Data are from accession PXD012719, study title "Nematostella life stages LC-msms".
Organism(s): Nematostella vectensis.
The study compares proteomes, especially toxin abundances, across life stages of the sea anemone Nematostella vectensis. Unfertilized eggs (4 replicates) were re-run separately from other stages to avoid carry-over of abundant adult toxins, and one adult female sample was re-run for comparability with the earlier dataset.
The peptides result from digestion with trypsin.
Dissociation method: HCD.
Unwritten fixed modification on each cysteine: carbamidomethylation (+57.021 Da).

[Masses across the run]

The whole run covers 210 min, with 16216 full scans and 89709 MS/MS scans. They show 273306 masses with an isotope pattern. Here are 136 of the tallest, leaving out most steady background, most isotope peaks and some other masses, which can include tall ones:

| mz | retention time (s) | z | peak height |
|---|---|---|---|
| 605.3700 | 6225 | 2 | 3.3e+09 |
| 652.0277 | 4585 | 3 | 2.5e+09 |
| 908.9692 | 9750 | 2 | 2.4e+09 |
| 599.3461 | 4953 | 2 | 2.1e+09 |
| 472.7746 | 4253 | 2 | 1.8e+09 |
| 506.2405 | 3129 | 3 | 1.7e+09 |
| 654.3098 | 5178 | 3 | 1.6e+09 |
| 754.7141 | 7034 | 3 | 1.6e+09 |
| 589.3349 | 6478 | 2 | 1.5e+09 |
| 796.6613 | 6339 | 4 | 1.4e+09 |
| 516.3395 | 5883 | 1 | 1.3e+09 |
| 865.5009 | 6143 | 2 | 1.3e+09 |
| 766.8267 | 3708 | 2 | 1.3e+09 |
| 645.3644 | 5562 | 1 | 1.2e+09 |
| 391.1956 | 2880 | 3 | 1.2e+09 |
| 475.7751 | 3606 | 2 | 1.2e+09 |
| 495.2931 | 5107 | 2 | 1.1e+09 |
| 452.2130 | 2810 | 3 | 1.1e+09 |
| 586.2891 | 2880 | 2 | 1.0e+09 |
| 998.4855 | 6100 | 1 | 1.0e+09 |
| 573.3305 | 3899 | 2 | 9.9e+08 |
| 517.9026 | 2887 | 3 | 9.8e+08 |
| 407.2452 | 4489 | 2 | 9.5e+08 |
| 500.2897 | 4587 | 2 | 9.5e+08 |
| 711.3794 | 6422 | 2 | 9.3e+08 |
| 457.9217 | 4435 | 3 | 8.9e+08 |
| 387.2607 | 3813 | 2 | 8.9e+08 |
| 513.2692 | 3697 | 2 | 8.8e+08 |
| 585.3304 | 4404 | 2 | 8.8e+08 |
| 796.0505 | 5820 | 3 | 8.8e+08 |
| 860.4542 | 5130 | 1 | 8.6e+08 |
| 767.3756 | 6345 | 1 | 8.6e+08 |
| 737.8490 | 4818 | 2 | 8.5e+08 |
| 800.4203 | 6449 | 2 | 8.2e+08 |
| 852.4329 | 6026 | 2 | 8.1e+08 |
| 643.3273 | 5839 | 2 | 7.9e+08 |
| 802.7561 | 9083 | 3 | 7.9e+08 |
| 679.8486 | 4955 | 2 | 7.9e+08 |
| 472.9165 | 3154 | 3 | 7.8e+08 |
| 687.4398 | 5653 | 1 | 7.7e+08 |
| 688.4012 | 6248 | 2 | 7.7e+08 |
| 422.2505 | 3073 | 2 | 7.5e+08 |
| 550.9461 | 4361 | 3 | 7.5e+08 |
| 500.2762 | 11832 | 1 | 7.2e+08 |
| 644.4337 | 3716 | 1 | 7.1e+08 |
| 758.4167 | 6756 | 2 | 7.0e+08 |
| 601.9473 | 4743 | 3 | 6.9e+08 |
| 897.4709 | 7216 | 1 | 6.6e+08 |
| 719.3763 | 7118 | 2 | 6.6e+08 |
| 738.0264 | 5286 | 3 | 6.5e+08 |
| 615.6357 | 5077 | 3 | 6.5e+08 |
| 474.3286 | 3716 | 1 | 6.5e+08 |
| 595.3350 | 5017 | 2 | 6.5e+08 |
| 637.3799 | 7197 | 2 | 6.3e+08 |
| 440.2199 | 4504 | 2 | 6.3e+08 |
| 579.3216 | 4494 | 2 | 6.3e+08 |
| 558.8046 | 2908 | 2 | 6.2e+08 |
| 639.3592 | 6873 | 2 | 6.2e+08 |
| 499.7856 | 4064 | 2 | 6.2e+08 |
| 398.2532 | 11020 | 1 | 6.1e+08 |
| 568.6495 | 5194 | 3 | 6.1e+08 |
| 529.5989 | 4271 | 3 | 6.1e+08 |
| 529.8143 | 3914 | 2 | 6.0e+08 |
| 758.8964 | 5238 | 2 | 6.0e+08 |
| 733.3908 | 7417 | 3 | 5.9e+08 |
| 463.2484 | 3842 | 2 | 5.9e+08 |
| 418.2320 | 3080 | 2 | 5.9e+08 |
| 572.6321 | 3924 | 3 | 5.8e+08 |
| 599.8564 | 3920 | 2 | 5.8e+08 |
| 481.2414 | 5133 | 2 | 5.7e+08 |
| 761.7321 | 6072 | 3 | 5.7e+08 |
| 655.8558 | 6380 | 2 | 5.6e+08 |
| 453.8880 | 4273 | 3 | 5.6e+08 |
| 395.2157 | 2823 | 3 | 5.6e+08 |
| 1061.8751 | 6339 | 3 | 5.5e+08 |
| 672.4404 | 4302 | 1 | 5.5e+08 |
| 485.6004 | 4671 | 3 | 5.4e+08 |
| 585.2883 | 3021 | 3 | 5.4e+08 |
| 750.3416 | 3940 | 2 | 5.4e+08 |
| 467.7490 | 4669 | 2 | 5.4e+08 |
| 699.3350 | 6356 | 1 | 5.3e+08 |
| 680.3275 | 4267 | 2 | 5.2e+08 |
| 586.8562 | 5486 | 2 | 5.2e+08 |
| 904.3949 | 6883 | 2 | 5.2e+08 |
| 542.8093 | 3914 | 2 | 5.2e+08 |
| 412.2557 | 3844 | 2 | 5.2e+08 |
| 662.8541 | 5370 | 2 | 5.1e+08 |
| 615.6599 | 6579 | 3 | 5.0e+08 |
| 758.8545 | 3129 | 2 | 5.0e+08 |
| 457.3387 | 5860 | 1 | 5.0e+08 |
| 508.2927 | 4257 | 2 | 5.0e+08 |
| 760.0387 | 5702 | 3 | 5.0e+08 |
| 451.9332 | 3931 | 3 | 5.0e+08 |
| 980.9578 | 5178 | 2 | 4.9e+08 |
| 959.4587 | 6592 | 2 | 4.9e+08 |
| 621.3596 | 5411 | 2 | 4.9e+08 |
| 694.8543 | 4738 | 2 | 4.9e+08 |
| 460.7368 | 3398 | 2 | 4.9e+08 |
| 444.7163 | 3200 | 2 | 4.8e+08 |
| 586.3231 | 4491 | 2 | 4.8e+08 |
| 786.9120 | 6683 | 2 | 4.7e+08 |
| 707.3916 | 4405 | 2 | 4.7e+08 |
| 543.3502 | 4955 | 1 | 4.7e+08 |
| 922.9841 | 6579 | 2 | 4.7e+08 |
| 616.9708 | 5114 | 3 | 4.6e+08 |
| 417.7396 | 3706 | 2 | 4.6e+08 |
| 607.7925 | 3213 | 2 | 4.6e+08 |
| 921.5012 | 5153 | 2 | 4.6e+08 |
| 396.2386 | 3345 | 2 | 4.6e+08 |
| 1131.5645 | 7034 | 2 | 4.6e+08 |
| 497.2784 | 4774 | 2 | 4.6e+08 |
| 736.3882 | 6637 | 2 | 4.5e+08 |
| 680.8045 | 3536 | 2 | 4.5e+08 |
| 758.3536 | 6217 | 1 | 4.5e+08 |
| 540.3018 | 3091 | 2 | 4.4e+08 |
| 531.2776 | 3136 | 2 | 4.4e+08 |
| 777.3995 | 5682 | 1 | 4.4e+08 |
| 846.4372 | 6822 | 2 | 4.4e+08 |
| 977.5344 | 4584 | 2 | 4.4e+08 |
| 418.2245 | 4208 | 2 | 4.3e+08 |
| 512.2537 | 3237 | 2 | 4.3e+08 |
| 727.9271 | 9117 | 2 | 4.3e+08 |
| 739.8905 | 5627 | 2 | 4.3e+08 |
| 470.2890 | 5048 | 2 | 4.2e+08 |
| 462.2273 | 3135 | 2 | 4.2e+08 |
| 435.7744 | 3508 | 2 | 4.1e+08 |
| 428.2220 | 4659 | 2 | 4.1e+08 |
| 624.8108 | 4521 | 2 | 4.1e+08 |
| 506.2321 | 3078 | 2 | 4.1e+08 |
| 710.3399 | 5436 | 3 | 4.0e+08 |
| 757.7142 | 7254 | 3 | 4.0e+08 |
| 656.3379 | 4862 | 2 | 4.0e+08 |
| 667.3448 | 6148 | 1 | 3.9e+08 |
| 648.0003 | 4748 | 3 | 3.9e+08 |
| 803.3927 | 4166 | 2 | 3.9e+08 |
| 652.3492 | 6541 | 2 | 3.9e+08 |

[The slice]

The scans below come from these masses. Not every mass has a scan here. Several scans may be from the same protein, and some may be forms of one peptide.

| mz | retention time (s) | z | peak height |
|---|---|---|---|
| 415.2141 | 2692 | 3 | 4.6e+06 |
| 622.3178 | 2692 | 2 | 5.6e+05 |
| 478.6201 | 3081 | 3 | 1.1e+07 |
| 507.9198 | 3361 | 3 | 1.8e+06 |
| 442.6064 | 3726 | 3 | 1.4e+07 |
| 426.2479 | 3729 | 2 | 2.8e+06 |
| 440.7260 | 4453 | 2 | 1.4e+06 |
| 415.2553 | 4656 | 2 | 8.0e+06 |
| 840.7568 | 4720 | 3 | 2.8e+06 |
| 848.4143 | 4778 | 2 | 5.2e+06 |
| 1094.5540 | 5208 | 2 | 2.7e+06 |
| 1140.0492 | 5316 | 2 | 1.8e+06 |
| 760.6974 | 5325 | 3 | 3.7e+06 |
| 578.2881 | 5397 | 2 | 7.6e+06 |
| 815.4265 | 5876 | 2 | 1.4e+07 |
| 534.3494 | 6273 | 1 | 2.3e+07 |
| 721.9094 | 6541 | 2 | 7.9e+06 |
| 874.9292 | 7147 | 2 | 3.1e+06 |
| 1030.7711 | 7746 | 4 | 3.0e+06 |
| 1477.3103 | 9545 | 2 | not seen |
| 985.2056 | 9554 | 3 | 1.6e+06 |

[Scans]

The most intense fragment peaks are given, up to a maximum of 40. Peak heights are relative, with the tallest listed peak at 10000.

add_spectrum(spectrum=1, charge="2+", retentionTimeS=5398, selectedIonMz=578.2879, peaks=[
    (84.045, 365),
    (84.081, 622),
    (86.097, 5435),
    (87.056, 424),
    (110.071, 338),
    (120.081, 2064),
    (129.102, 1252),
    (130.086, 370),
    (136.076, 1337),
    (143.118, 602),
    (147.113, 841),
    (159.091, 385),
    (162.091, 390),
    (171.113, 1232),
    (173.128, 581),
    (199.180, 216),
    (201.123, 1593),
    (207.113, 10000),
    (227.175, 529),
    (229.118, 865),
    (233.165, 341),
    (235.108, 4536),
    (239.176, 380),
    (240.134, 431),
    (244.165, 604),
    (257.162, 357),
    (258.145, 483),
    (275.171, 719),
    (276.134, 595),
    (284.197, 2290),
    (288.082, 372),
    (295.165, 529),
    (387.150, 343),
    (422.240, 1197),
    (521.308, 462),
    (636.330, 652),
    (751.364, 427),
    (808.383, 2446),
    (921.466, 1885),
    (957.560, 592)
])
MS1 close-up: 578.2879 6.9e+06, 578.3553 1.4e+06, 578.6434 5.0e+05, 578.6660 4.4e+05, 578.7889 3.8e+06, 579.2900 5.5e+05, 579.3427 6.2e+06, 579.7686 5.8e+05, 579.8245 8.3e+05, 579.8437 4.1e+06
Peak identities:
ion	m/z
imm. Q-NH3	84.05
imm. K-NH3	84.08
imm. L/I	86.10
imm. F	120.08
y1-H2O	129.10
y1-NH3	130.09
internal LG-CO	143.12
y1	147.11
internal LG	171.11
a2	207.11
b2	235.11
y2-H2O	257.16
y2-NH3	258.15
y2	275.17
internal FQ	276.13
internal GDD	288.08
internal GDDV	387.15
y3	422.24
y4	521.31
y5	636.33
y6	751.36
y7	808.38
y8	921.47
Ranking:
1. SFLGDDVFQK (confidence 0.99)

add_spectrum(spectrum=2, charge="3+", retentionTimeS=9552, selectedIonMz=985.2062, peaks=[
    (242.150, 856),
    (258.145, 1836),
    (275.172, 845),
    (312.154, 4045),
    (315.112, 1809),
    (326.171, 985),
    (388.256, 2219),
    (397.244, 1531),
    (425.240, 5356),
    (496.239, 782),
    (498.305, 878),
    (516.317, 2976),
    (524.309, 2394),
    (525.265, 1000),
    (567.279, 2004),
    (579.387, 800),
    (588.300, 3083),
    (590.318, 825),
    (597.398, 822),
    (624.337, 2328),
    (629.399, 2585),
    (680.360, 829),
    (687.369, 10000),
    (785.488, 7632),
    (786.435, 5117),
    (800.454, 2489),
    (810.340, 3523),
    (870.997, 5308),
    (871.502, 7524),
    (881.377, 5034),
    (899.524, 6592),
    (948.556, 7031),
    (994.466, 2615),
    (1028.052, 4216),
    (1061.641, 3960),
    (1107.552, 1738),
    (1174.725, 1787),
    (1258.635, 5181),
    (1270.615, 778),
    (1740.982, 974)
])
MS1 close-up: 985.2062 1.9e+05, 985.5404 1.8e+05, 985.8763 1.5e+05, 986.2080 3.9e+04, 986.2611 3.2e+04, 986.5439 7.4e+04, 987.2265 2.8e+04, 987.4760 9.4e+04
Peak identities:
ion	m/z
internal LQ	242.15
y2-NH3	258.15
y2	275.17
internal PVD	312.15
internal PGC	315.11
y3	388.26
internal IPVD	425.24
internal PPTAE	496.24
y4-H2O	498.31
y4	516.32
b5	524.31
internal PPTAEA	567.28
internal PVDIY	588.30
y5	629.40
internal PVDIYV	687.37
y7	785.49
b7	800.45
y16(2+)	871.00
y16(2+) 13C	871.50
b8	899.52
y8	948.56
y19(2+)	1028.05
y9	1061.64
y10	1174.73
y16	1740.98
Ranking:
1. VIPVDIYVPGCPPTAEALLYGVLQLQK (confidence 0.90)

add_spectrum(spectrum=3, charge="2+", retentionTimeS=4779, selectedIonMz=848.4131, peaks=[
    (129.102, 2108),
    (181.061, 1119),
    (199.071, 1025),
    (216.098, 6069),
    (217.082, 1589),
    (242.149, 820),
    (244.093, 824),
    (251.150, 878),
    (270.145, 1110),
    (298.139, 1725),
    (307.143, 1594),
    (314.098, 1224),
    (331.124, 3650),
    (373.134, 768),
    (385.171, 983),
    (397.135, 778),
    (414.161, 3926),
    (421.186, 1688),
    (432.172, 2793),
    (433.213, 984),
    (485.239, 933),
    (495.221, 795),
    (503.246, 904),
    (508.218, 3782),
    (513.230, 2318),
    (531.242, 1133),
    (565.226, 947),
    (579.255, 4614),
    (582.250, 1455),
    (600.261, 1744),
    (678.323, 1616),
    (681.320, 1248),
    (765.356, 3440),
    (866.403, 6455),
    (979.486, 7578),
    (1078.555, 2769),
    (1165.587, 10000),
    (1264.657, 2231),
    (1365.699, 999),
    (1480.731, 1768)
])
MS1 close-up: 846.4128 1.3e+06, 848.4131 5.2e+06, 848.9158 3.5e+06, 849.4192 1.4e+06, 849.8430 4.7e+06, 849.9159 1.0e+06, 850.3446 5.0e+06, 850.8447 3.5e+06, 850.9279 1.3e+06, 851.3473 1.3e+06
Peak identities:
ion	m/z
y1-H2O	129.10
b2-NH3	199.07
b2	216.10
internal DT	217.08
internal QD	244.09
y2	307.14
b3-NH3	314.10
b3	331.12
b4-H2O	414.16
y3	421.19
b4	432.17
a5	503.25
y4	508.22
b5-H2O	513.23
b5	531.24
y5	579.26
b6-H2O	600.26
y6	678.32
y7	765.36
y8	866.40
y9	979.49
y10	1078.56
y11	1165.59
y12	1264.66
y13	1365.70
y14	1480.73
Ranking:
1. SQDTVSVITSVASNCK (confidence 0.99)

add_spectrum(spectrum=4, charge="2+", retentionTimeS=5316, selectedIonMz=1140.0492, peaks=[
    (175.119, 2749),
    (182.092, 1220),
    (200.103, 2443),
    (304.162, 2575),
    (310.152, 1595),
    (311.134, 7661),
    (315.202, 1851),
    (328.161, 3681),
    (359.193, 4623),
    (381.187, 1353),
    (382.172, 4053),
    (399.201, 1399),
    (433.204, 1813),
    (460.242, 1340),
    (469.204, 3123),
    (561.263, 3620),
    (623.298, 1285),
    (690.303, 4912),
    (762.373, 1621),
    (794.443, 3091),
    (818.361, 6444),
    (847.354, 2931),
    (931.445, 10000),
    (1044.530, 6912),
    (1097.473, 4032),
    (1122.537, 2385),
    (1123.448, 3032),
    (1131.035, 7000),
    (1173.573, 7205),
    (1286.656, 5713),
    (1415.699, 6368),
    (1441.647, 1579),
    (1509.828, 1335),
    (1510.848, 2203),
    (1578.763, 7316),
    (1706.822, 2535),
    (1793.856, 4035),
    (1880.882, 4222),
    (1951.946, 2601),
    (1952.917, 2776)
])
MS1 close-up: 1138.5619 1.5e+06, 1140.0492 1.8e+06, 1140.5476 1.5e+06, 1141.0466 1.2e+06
Peak identities:
ion	m/z
y1	175.12
b2-H2O	182.09
b2	200.10
y2	304.16
b3-H2O	310.15
b3-NH3	311.13
b3	328.16
b4-H2O	381.19
b4-NH3	382.17
b4	399.20
y3	433.20
b5-NH3	469.20
y4	561.26
y5	690.30
y6	818.36
b8-NH3	847.35
y7	931.45
y8	1044.53
parent-H2O(2+)	1131.04
y9	1173.57
y10	1286.66
y11	1415.70
y12	1578.76
y13	1706.82
y14	1793.86
y15	1880.88
Ranking:
1. QAQASSQYELEILQEQEER (confidence 0.99)

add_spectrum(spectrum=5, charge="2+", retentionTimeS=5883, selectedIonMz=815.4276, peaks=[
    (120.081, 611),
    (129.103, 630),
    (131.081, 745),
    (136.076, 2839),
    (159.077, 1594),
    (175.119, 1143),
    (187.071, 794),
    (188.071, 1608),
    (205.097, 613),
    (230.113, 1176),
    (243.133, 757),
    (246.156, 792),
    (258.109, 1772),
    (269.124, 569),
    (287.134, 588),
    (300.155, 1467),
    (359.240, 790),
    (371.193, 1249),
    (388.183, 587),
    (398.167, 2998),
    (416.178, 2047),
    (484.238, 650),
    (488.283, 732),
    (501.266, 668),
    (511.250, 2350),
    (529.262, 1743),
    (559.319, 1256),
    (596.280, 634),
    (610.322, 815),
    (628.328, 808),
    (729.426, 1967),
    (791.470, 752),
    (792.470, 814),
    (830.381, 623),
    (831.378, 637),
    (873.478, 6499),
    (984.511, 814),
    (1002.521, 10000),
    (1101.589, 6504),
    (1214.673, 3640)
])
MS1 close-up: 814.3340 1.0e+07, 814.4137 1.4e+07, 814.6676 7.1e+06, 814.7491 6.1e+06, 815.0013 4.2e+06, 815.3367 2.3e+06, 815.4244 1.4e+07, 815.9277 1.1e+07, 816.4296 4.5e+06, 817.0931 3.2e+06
Peak identities:
ion	m/z
a2	131.08
b2	159.08
y1	175.12
internal GE	187.07
b3	230.11
internal EL	243.13
y2	246.16
internal AGE	258.11
b4-H2O	269.12
b4	287.13
internal GEL	300.16
y3	359.24
internal AGEL	371.19
a5	388.18
b5-H2O	398.17
b5	416.18
y4	488.28
a6	501.27
b6-H2O	511.25
b6	529.26
y5	559.32
b7-H2O	610.32
b7	628.33
y7	729.43
y9	873.48
y10-H2O	984.51
y10	1002.52
y11	1101.59
y12	1214.67
Ranking:
1. SAAGELVEGSGLAELAR (confidence 0.99)

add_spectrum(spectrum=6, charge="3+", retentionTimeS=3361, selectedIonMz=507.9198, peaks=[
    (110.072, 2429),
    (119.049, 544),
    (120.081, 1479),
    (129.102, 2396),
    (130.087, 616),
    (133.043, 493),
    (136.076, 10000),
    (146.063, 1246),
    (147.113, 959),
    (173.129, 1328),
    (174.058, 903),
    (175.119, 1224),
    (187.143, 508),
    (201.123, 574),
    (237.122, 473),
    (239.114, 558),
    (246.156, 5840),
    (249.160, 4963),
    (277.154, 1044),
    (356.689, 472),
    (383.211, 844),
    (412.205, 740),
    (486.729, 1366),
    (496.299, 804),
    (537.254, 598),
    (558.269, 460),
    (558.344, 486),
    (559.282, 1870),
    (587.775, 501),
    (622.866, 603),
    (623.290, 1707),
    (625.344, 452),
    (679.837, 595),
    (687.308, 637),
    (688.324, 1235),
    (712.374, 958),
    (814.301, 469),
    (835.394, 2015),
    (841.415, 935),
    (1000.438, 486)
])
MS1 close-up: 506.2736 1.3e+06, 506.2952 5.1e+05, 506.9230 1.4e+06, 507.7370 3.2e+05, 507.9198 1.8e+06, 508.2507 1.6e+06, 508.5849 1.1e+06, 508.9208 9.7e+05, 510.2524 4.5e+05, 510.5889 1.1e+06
Peak identities:
ion	m/z
imm. H	110.07
imm. F	120.08
imm. Y	136.08
y1	175.12
internal TH	239.11
y2	246.16
a2	249.16
b2	277.15
y8(2+)	486.73
y9(2+)	537.25
y5	559.28
y10(2+)	587.78
y11(2+)	623.29
y12(2+)	679.84
y6	688.32
y7	835.39
Ranking:
1. YLATTHFEPTDAR (confidence 0.90)

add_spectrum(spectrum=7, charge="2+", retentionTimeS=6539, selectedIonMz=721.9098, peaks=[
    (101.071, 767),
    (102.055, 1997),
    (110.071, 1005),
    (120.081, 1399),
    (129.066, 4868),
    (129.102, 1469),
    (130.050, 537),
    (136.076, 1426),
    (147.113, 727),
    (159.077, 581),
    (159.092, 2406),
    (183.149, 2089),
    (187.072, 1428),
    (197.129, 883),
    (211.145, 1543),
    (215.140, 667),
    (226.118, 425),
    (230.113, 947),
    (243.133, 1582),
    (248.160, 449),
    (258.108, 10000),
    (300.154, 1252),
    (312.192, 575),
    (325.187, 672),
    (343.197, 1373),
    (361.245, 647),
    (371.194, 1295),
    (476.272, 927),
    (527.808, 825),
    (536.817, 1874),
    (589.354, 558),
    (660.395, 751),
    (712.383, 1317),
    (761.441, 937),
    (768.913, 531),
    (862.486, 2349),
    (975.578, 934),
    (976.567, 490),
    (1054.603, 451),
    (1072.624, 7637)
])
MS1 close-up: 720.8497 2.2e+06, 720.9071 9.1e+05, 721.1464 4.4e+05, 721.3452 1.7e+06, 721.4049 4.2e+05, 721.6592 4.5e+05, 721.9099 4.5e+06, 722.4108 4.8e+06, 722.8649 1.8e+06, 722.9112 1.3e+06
Peak identities:
ion	m/z
a2	101.07
imm. E	102.06
b2	129.07
y1-H2O	129.10
y1	147.11
internal GE-CO	159.08
internal LP-CO	183.15
internal GE	187.07
internal LT-H2O	197.13
internal LP	211.15
internal LT	215.14
a3	230.11
internal EL	243.13
y2	248.16
b3	258.11
internal GEL	300.15
internal PLT	312.19
a4	343.20
y3	361.25
b4	371.19
y4	476.27
y10-H2O(2+)	527.81
y10(2+)	536.82
y5	589.35
y6	660.40
y7	761.44
y8	862.49
y9	975.58
y10	1072.62
Ranking:
1. AGELPLTTALDLTK (confidence 0.99)

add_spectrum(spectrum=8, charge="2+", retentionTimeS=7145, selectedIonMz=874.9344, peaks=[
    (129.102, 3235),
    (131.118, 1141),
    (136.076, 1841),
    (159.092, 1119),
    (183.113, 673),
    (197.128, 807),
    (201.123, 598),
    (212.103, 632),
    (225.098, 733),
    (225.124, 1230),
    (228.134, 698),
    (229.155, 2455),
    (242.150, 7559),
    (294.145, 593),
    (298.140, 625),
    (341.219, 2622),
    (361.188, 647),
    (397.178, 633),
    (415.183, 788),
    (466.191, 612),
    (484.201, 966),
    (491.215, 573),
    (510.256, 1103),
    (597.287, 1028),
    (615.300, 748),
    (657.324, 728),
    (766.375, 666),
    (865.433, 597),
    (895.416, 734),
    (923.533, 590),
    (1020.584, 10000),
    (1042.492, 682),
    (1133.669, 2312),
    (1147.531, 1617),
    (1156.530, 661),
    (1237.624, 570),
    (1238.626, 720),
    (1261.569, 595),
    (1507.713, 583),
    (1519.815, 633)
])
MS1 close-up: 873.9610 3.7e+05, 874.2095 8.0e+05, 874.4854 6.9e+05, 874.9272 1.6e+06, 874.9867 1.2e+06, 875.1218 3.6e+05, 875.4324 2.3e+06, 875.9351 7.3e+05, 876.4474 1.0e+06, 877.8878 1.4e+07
Peak identities:
ion	m/z
imm. Y	136.08
b2-NH3	225.12
b2	242.15
b3	341.22
internal VFN	361.19
internal PYTE	491.22
y4	510.26
y5	657.32
internal PYTEFK	766.38
y9	1147.53
y10	1261.57
y12	1507.71
Ranking:
1. IQVFNPYTEFKEFS (confidence 0.90)

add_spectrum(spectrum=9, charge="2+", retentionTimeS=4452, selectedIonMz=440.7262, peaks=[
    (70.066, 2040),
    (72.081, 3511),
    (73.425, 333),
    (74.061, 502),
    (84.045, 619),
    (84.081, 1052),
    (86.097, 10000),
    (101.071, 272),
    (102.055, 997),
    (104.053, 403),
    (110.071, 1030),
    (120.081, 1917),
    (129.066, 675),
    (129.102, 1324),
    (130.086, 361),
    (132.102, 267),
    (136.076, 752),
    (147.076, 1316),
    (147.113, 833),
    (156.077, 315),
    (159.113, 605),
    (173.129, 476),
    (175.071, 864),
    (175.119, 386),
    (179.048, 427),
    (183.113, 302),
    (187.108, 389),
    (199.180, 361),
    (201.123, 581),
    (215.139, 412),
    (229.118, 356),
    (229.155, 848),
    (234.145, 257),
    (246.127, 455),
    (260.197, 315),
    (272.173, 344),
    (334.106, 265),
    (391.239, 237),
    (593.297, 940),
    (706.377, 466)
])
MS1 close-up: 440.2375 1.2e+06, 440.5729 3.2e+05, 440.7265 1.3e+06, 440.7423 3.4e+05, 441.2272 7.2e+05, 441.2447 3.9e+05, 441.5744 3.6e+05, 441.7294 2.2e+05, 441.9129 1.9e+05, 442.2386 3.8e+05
Peak identities:
ion	m/z
imm. K-NH3	84.08
imm. L/I	86.10
imm. M	104.05
y1-H2O	129.10
y1-NH3	130.09
a2	147.08
y1	147.11
internal SL-CO	173.13
b2	175.07
internal SL-H2O	183.11
internal SL	201.12
y2	260.20
internal SDM	334.11
y3	391.24
y5	593.30
y6	706.38
Ranking:
1. SSLSDMLK (confidence 0.99)

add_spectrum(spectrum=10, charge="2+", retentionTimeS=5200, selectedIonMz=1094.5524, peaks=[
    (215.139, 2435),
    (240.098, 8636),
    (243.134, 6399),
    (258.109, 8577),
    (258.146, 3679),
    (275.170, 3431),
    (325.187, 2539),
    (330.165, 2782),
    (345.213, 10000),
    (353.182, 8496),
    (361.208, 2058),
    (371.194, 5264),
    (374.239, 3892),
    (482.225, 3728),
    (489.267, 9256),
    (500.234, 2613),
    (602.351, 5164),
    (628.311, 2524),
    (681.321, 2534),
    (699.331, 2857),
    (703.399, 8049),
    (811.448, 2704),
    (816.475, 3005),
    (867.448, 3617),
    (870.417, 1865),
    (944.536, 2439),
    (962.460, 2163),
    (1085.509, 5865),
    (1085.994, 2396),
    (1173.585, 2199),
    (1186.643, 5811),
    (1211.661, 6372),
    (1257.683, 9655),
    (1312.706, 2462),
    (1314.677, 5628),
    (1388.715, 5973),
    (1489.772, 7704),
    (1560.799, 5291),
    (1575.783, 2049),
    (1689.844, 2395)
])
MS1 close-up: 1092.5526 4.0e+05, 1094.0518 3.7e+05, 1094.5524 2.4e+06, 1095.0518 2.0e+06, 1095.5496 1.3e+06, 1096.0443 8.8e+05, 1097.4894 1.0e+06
Peak identities:
ion	m/z
b2	215.14
b3	330.17
y7	811.45
b17-H2O(2+)	962.46
b10	1085.51
y11	1314.68
Ranking:
1. LTDIDVTDPDKYPHMLSVK selected as M+1 (confidence 0.60)
2. something unlisted (confidence 0.40)

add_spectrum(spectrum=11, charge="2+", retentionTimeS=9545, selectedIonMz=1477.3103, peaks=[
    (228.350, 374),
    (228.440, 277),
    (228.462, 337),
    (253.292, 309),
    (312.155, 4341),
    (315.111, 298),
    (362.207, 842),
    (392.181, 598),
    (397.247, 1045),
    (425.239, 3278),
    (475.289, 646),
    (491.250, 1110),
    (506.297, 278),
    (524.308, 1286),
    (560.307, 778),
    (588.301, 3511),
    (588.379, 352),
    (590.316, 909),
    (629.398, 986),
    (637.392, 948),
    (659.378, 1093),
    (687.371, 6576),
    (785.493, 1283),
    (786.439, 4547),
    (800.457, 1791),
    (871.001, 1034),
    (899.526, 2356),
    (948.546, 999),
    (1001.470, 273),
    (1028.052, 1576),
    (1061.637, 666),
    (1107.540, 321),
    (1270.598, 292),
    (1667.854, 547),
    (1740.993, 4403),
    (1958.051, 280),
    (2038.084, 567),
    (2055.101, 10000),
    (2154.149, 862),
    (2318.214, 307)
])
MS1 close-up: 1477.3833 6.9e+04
Same neutral mass as scan 2, in a different charge state and at about the same time. Recurring here: that scan's b8, y5, y7, y8, y9, y16, y16(2+) and y19(2+).
Peak identities:
ion	m/z
internal PVD	312.16
internal PGC	315.11
internal DIY	392.18
internal IPVD	425.24
internal VDIY	491.25
b5-H2O	506.30
b5	524.31
internal PVDIY	588.30
y5	629.40
b6	637.39
internal PVDIYV	687.37
y7	785.49
b7	800.46
y16(2+)	871.00
b8	899.53
y8	948.55
y19(2+)	1028.05
y9	1061.64
y16	1740.99
y18	1958.05
y19-NH3	2038.08
y19	2055.10
y20	2154.15
Ranking:
1. VIPVDIYVPGCPPTAEALLYGVLQLQK (confidence 0.90)

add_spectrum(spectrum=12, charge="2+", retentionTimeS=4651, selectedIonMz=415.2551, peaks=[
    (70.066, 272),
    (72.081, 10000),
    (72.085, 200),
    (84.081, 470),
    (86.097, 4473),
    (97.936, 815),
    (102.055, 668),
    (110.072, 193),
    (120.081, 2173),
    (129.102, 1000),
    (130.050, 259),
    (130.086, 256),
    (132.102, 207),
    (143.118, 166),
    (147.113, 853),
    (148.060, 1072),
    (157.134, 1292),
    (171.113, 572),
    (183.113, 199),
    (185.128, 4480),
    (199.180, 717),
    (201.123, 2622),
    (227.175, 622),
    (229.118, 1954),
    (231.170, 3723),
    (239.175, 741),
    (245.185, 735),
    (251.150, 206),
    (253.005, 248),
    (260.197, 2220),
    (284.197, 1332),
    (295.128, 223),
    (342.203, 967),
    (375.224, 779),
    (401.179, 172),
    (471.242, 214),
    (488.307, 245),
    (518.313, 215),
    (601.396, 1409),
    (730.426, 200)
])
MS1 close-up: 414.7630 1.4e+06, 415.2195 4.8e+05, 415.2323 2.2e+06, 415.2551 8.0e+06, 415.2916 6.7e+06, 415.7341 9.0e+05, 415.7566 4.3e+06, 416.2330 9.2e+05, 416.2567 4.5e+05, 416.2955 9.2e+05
Peak identities: nothing assigned
Ranking: no confident match

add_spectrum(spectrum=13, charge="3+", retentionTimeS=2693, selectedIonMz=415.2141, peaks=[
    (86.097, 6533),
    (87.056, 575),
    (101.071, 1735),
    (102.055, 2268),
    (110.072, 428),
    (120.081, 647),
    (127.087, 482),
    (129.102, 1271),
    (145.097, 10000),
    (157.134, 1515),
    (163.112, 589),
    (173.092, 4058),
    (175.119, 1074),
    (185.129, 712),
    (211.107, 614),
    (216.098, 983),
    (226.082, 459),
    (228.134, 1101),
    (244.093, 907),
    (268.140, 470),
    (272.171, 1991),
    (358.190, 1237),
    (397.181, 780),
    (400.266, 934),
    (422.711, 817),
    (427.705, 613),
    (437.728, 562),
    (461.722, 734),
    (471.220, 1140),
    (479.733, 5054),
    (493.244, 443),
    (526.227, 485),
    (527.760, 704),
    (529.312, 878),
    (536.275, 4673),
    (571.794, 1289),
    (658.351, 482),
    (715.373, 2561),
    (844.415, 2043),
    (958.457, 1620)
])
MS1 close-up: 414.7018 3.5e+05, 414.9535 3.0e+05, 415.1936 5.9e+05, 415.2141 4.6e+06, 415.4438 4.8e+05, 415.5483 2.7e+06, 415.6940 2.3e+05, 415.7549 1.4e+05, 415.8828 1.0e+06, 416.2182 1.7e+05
Peak identities:
ion	m/z
imm. L/I	86.10
imm. N	87.06
imm. E	102.06
a2	145.10
internal AI-CO	157.13
b2	173.09
y1	175.12
internal AI	185.13
internal NE-CO	216.10
internal NE-H2O	226.08
internal IN	228.13
internal NE	244.09
y2	272.17
y6(2+)	358.19
y3	400.27
y7(2+)	422.71
y8-NH3(2+)	471.22
y8(2+)	479.73
y9-NH3(2+)	527.76
y4	529.31
y9(2+)	536.28
y10(2+)	571.79
y5	658.35
y6	715.37
y7	844.42
y8	958.46
Ranking:
1. TAINEGEEKPR (confidence 0.99)

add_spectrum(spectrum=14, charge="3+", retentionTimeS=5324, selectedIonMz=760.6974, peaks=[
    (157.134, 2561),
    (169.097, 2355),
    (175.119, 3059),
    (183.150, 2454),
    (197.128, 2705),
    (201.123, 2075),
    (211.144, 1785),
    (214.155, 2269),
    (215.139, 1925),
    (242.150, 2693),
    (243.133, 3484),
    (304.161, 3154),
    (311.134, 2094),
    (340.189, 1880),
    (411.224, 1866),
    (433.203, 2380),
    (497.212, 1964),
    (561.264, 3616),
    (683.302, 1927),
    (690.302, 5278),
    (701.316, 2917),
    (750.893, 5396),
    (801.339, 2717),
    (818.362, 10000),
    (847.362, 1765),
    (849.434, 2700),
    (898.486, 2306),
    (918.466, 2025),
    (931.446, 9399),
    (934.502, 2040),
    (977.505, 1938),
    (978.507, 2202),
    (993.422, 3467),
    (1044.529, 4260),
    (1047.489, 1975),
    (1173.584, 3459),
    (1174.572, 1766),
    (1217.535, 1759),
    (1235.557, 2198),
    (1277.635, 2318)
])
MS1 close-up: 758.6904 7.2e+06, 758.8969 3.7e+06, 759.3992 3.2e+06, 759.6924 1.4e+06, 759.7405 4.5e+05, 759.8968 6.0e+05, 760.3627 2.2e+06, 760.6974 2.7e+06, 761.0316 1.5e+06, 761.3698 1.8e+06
Peak identities:
ion	m/z
y1	175.12
internal LQ-CO	214.16
internal EL-CO	215.14
internal LQ	242.15
internal EL	243.13
y2	304.16
b3-NH3	311.13
y3	433.20
y4	561.26
b7-H2O	683.30
y5	690.30
b7	701.32
y6-NH3	801.34
y6	818.36
b8-NH3	847.36
y7	931.45
b9	993.42
y8	1044.53
y9	1173.58
b11-H2O	1217.54
b11	1235.56
Ranking:
1. QAQASSQYELEILQEQEER selected as M+1 (confidence 0.99)

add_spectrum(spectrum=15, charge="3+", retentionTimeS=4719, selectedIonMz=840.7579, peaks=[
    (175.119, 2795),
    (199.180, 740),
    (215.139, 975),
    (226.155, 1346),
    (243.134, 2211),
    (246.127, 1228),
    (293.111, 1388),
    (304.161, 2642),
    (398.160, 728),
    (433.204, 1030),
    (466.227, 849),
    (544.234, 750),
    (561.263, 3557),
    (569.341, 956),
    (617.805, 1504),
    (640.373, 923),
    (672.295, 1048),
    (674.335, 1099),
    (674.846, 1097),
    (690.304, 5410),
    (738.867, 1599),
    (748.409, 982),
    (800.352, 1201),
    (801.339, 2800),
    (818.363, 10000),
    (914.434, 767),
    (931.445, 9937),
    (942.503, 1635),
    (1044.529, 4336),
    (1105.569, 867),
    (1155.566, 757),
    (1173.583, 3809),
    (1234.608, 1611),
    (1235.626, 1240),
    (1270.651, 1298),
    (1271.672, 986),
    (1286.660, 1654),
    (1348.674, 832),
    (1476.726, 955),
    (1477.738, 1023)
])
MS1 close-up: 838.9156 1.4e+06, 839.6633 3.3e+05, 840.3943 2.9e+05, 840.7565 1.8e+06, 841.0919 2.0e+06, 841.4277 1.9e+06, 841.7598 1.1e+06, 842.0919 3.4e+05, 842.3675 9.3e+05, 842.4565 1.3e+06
Relative to scan 4, this peptide measures about 241.17 Da heavier. The peaks in common include that scan's y3, y4, y5, y6, y7, y8, y9 and y10. Moved by the same mass: that scan's b3 to 569.34 (b5 here), b4 to 640.37 (b6 here).
Peak identities:
ion	m/z
y1	175.12
internal EL-CO	215.14
internal EL	243.13
internal YE	293.11
y2	304.16
y3	433.20
y7(2+)	466.23
y4-NH3	544.23
y4	561.26
b5	569.34
b11(2+)	617.81
b6	640.37
y5-H2O	672.30
y5	690.30
b13(2+)	738.87
y6-H2O	800.35
y6-NH3	801.34
y6	818.36
y7-NH3	914.43
y7	931.45
b9	942.50
y8	1044.53
b10	1105.57
y9-H2O	1155.57
y9	1173.58
b11	1234.61
y10	1286.66
b13	1476.73
b13 13C	1477.74
Ranking:
1. IKQAQASSQYELEILQEQEER (confidence 0.99)

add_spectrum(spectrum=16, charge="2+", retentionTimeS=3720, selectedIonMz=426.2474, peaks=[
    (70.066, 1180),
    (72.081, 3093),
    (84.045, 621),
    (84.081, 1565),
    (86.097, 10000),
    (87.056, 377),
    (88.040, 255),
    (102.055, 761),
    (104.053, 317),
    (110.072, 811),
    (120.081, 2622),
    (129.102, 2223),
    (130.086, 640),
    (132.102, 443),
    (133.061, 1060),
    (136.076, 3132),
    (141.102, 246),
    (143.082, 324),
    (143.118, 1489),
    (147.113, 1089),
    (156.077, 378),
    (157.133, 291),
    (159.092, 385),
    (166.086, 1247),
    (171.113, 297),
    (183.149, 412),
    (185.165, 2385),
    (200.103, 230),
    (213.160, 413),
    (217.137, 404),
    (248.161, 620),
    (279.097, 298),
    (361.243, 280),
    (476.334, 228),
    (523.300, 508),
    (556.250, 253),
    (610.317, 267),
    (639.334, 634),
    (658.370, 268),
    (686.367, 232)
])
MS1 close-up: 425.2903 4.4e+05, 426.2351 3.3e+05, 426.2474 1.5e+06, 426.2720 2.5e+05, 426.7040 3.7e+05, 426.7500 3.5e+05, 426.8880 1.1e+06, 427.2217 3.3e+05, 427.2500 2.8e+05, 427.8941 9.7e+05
Peak identities: nothing assigned
Ranking: no confident match

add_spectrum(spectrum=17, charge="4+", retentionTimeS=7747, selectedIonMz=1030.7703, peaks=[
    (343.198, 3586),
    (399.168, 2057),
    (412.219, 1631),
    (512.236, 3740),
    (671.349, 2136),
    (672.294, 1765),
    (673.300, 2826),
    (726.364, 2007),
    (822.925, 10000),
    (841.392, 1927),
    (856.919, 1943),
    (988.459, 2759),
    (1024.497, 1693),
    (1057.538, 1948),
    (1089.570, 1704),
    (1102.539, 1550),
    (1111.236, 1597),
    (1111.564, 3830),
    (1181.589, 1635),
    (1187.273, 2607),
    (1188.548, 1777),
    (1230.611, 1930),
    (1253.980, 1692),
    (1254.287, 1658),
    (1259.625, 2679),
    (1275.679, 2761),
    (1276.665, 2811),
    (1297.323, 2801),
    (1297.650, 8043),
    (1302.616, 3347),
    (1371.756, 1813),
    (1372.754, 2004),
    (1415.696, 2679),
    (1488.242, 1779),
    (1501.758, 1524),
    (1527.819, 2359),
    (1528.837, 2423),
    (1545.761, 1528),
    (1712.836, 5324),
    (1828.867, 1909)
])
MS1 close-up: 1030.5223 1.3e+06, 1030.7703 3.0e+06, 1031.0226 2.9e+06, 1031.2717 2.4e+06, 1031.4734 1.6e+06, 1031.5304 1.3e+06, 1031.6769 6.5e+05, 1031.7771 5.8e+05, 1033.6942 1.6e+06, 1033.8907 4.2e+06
Peak identities:
ion	m/z
b3	343.20
b4-H2O	412.22
y4	512.24
y6	726.36
y7	841.39
y15(2+)	856.92
y8	988.46
b19-NH3(2+)	1024.50
y30(3+)	1111.24
y30(3+) 13C	1111.56
y33(3+)	1230.61
y34(3+)	1259.63
y23(2+)	1275.68
y35(3+)	1297.32
y35(3+) 13C	1297.65
y11	1302.62
y12	1415.70
y27(2+)	1488.24
y15	1712.84
Ranking:
1. TQLSMNLDQLSNSHPISVVVKDPAEINSLFDTISYDK selected as M+1 (confidence 0.75)
2. TQLSMN(deam)LDQLSNSHPISVVVKDPAEINSLFDTISYDK (confidence 0.05)
3. something unlisted (confidence 0.20)

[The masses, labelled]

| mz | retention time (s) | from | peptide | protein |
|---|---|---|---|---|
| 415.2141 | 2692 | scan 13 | TAINEGEEKPR | Uncharacterized protein (A7SSA9) |
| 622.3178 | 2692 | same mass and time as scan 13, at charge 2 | TAINEGEEKPR | Uncharacterized protein (A7SSA9) |
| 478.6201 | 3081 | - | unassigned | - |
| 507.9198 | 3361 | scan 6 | YLATTHFEPTDAR | Aminopeptidase (A7S394) |
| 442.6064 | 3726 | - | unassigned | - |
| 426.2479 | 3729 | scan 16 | unassigned | - |
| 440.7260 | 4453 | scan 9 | SSLSDMLK | FAS1 domain-containing protein (A7RJ38) |
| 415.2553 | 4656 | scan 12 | unassigned | - |
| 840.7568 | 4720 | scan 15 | IKQAQASSQYELEILQEQEER | Uncharacterized protein (A7SSA9) |
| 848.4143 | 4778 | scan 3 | SQDTVSVITSVASNCK | Aminopeptidase (A7S394) |
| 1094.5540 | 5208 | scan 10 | LTDIDVTDPDKYPHMLSVK selected as M+1 (uncertain) | U6 snRNA-associated Sm-like protein LSm2 (A7SNR1), if the peptide is right |
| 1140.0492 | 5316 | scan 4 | QAQASSQYELEILQEQEER | Uncharacterized protein (A7SSA9) |
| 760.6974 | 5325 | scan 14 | QAQASSQYELEILQEQEER selected as M+1 | Uncharacterized protein (A7SSA9) |
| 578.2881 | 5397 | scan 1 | SFLGDDVFQK | Aminopeptidase (A7S394) |
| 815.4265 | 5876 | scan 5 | SAAGELVEGSGLAELAR | Uncharacterized protein (A7SSA9) |
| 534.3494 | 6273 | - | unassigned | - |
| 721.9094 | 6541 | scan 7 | AGELPLTTALDLTK | Aminopeptidase (A7S394) |
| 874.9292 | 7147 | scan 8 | IQVFNPYTEFKEFS | Uncharacterized protein (A7SSA9) |
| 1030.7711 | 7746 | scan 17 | TQLSMNLDQLSNSHPISVVVKDPAEINSLFDTISYDK selected as M+1 (uncertain) | Aminopeptidase (A7S394) |
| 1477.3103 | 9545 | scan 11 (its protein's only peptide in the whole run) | VIPVDIYVPGCPPTAEALLYGVLQLQK | NADH:ubiquinone oxidoreductase-like 20kDa subunit domain-containing protein (A7T0V9) (rests on one peptide) |
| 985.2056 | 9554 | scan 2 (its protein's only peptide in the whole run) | VIPVDIYVPGCPPTAEALLYGVLQLQK | NADH:ubiquinone oxidoreductase-like 20kDa subunit domain-containing protein (A7T0V9) (rests on one peptide) |

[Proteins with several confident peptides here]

- Scans 1, 3, 6, 7 and 17: 5 peptides of Aminopeptidase (NEMVEDRAFT_v1g102784, A7S394). These scans cover residues 133-145, 359-395, 405-414, 586-599 and 762-777 of its 865 residues.
- Scans 4, 5, 8, 13, 14 and 15: 5 peptides of Uncharacterized protein (NEMVEDRAFT_v1g173776, A7SSA9). These scans cover residues 15-25, 28-41, 109-125 and 147-167 of its 191 residues.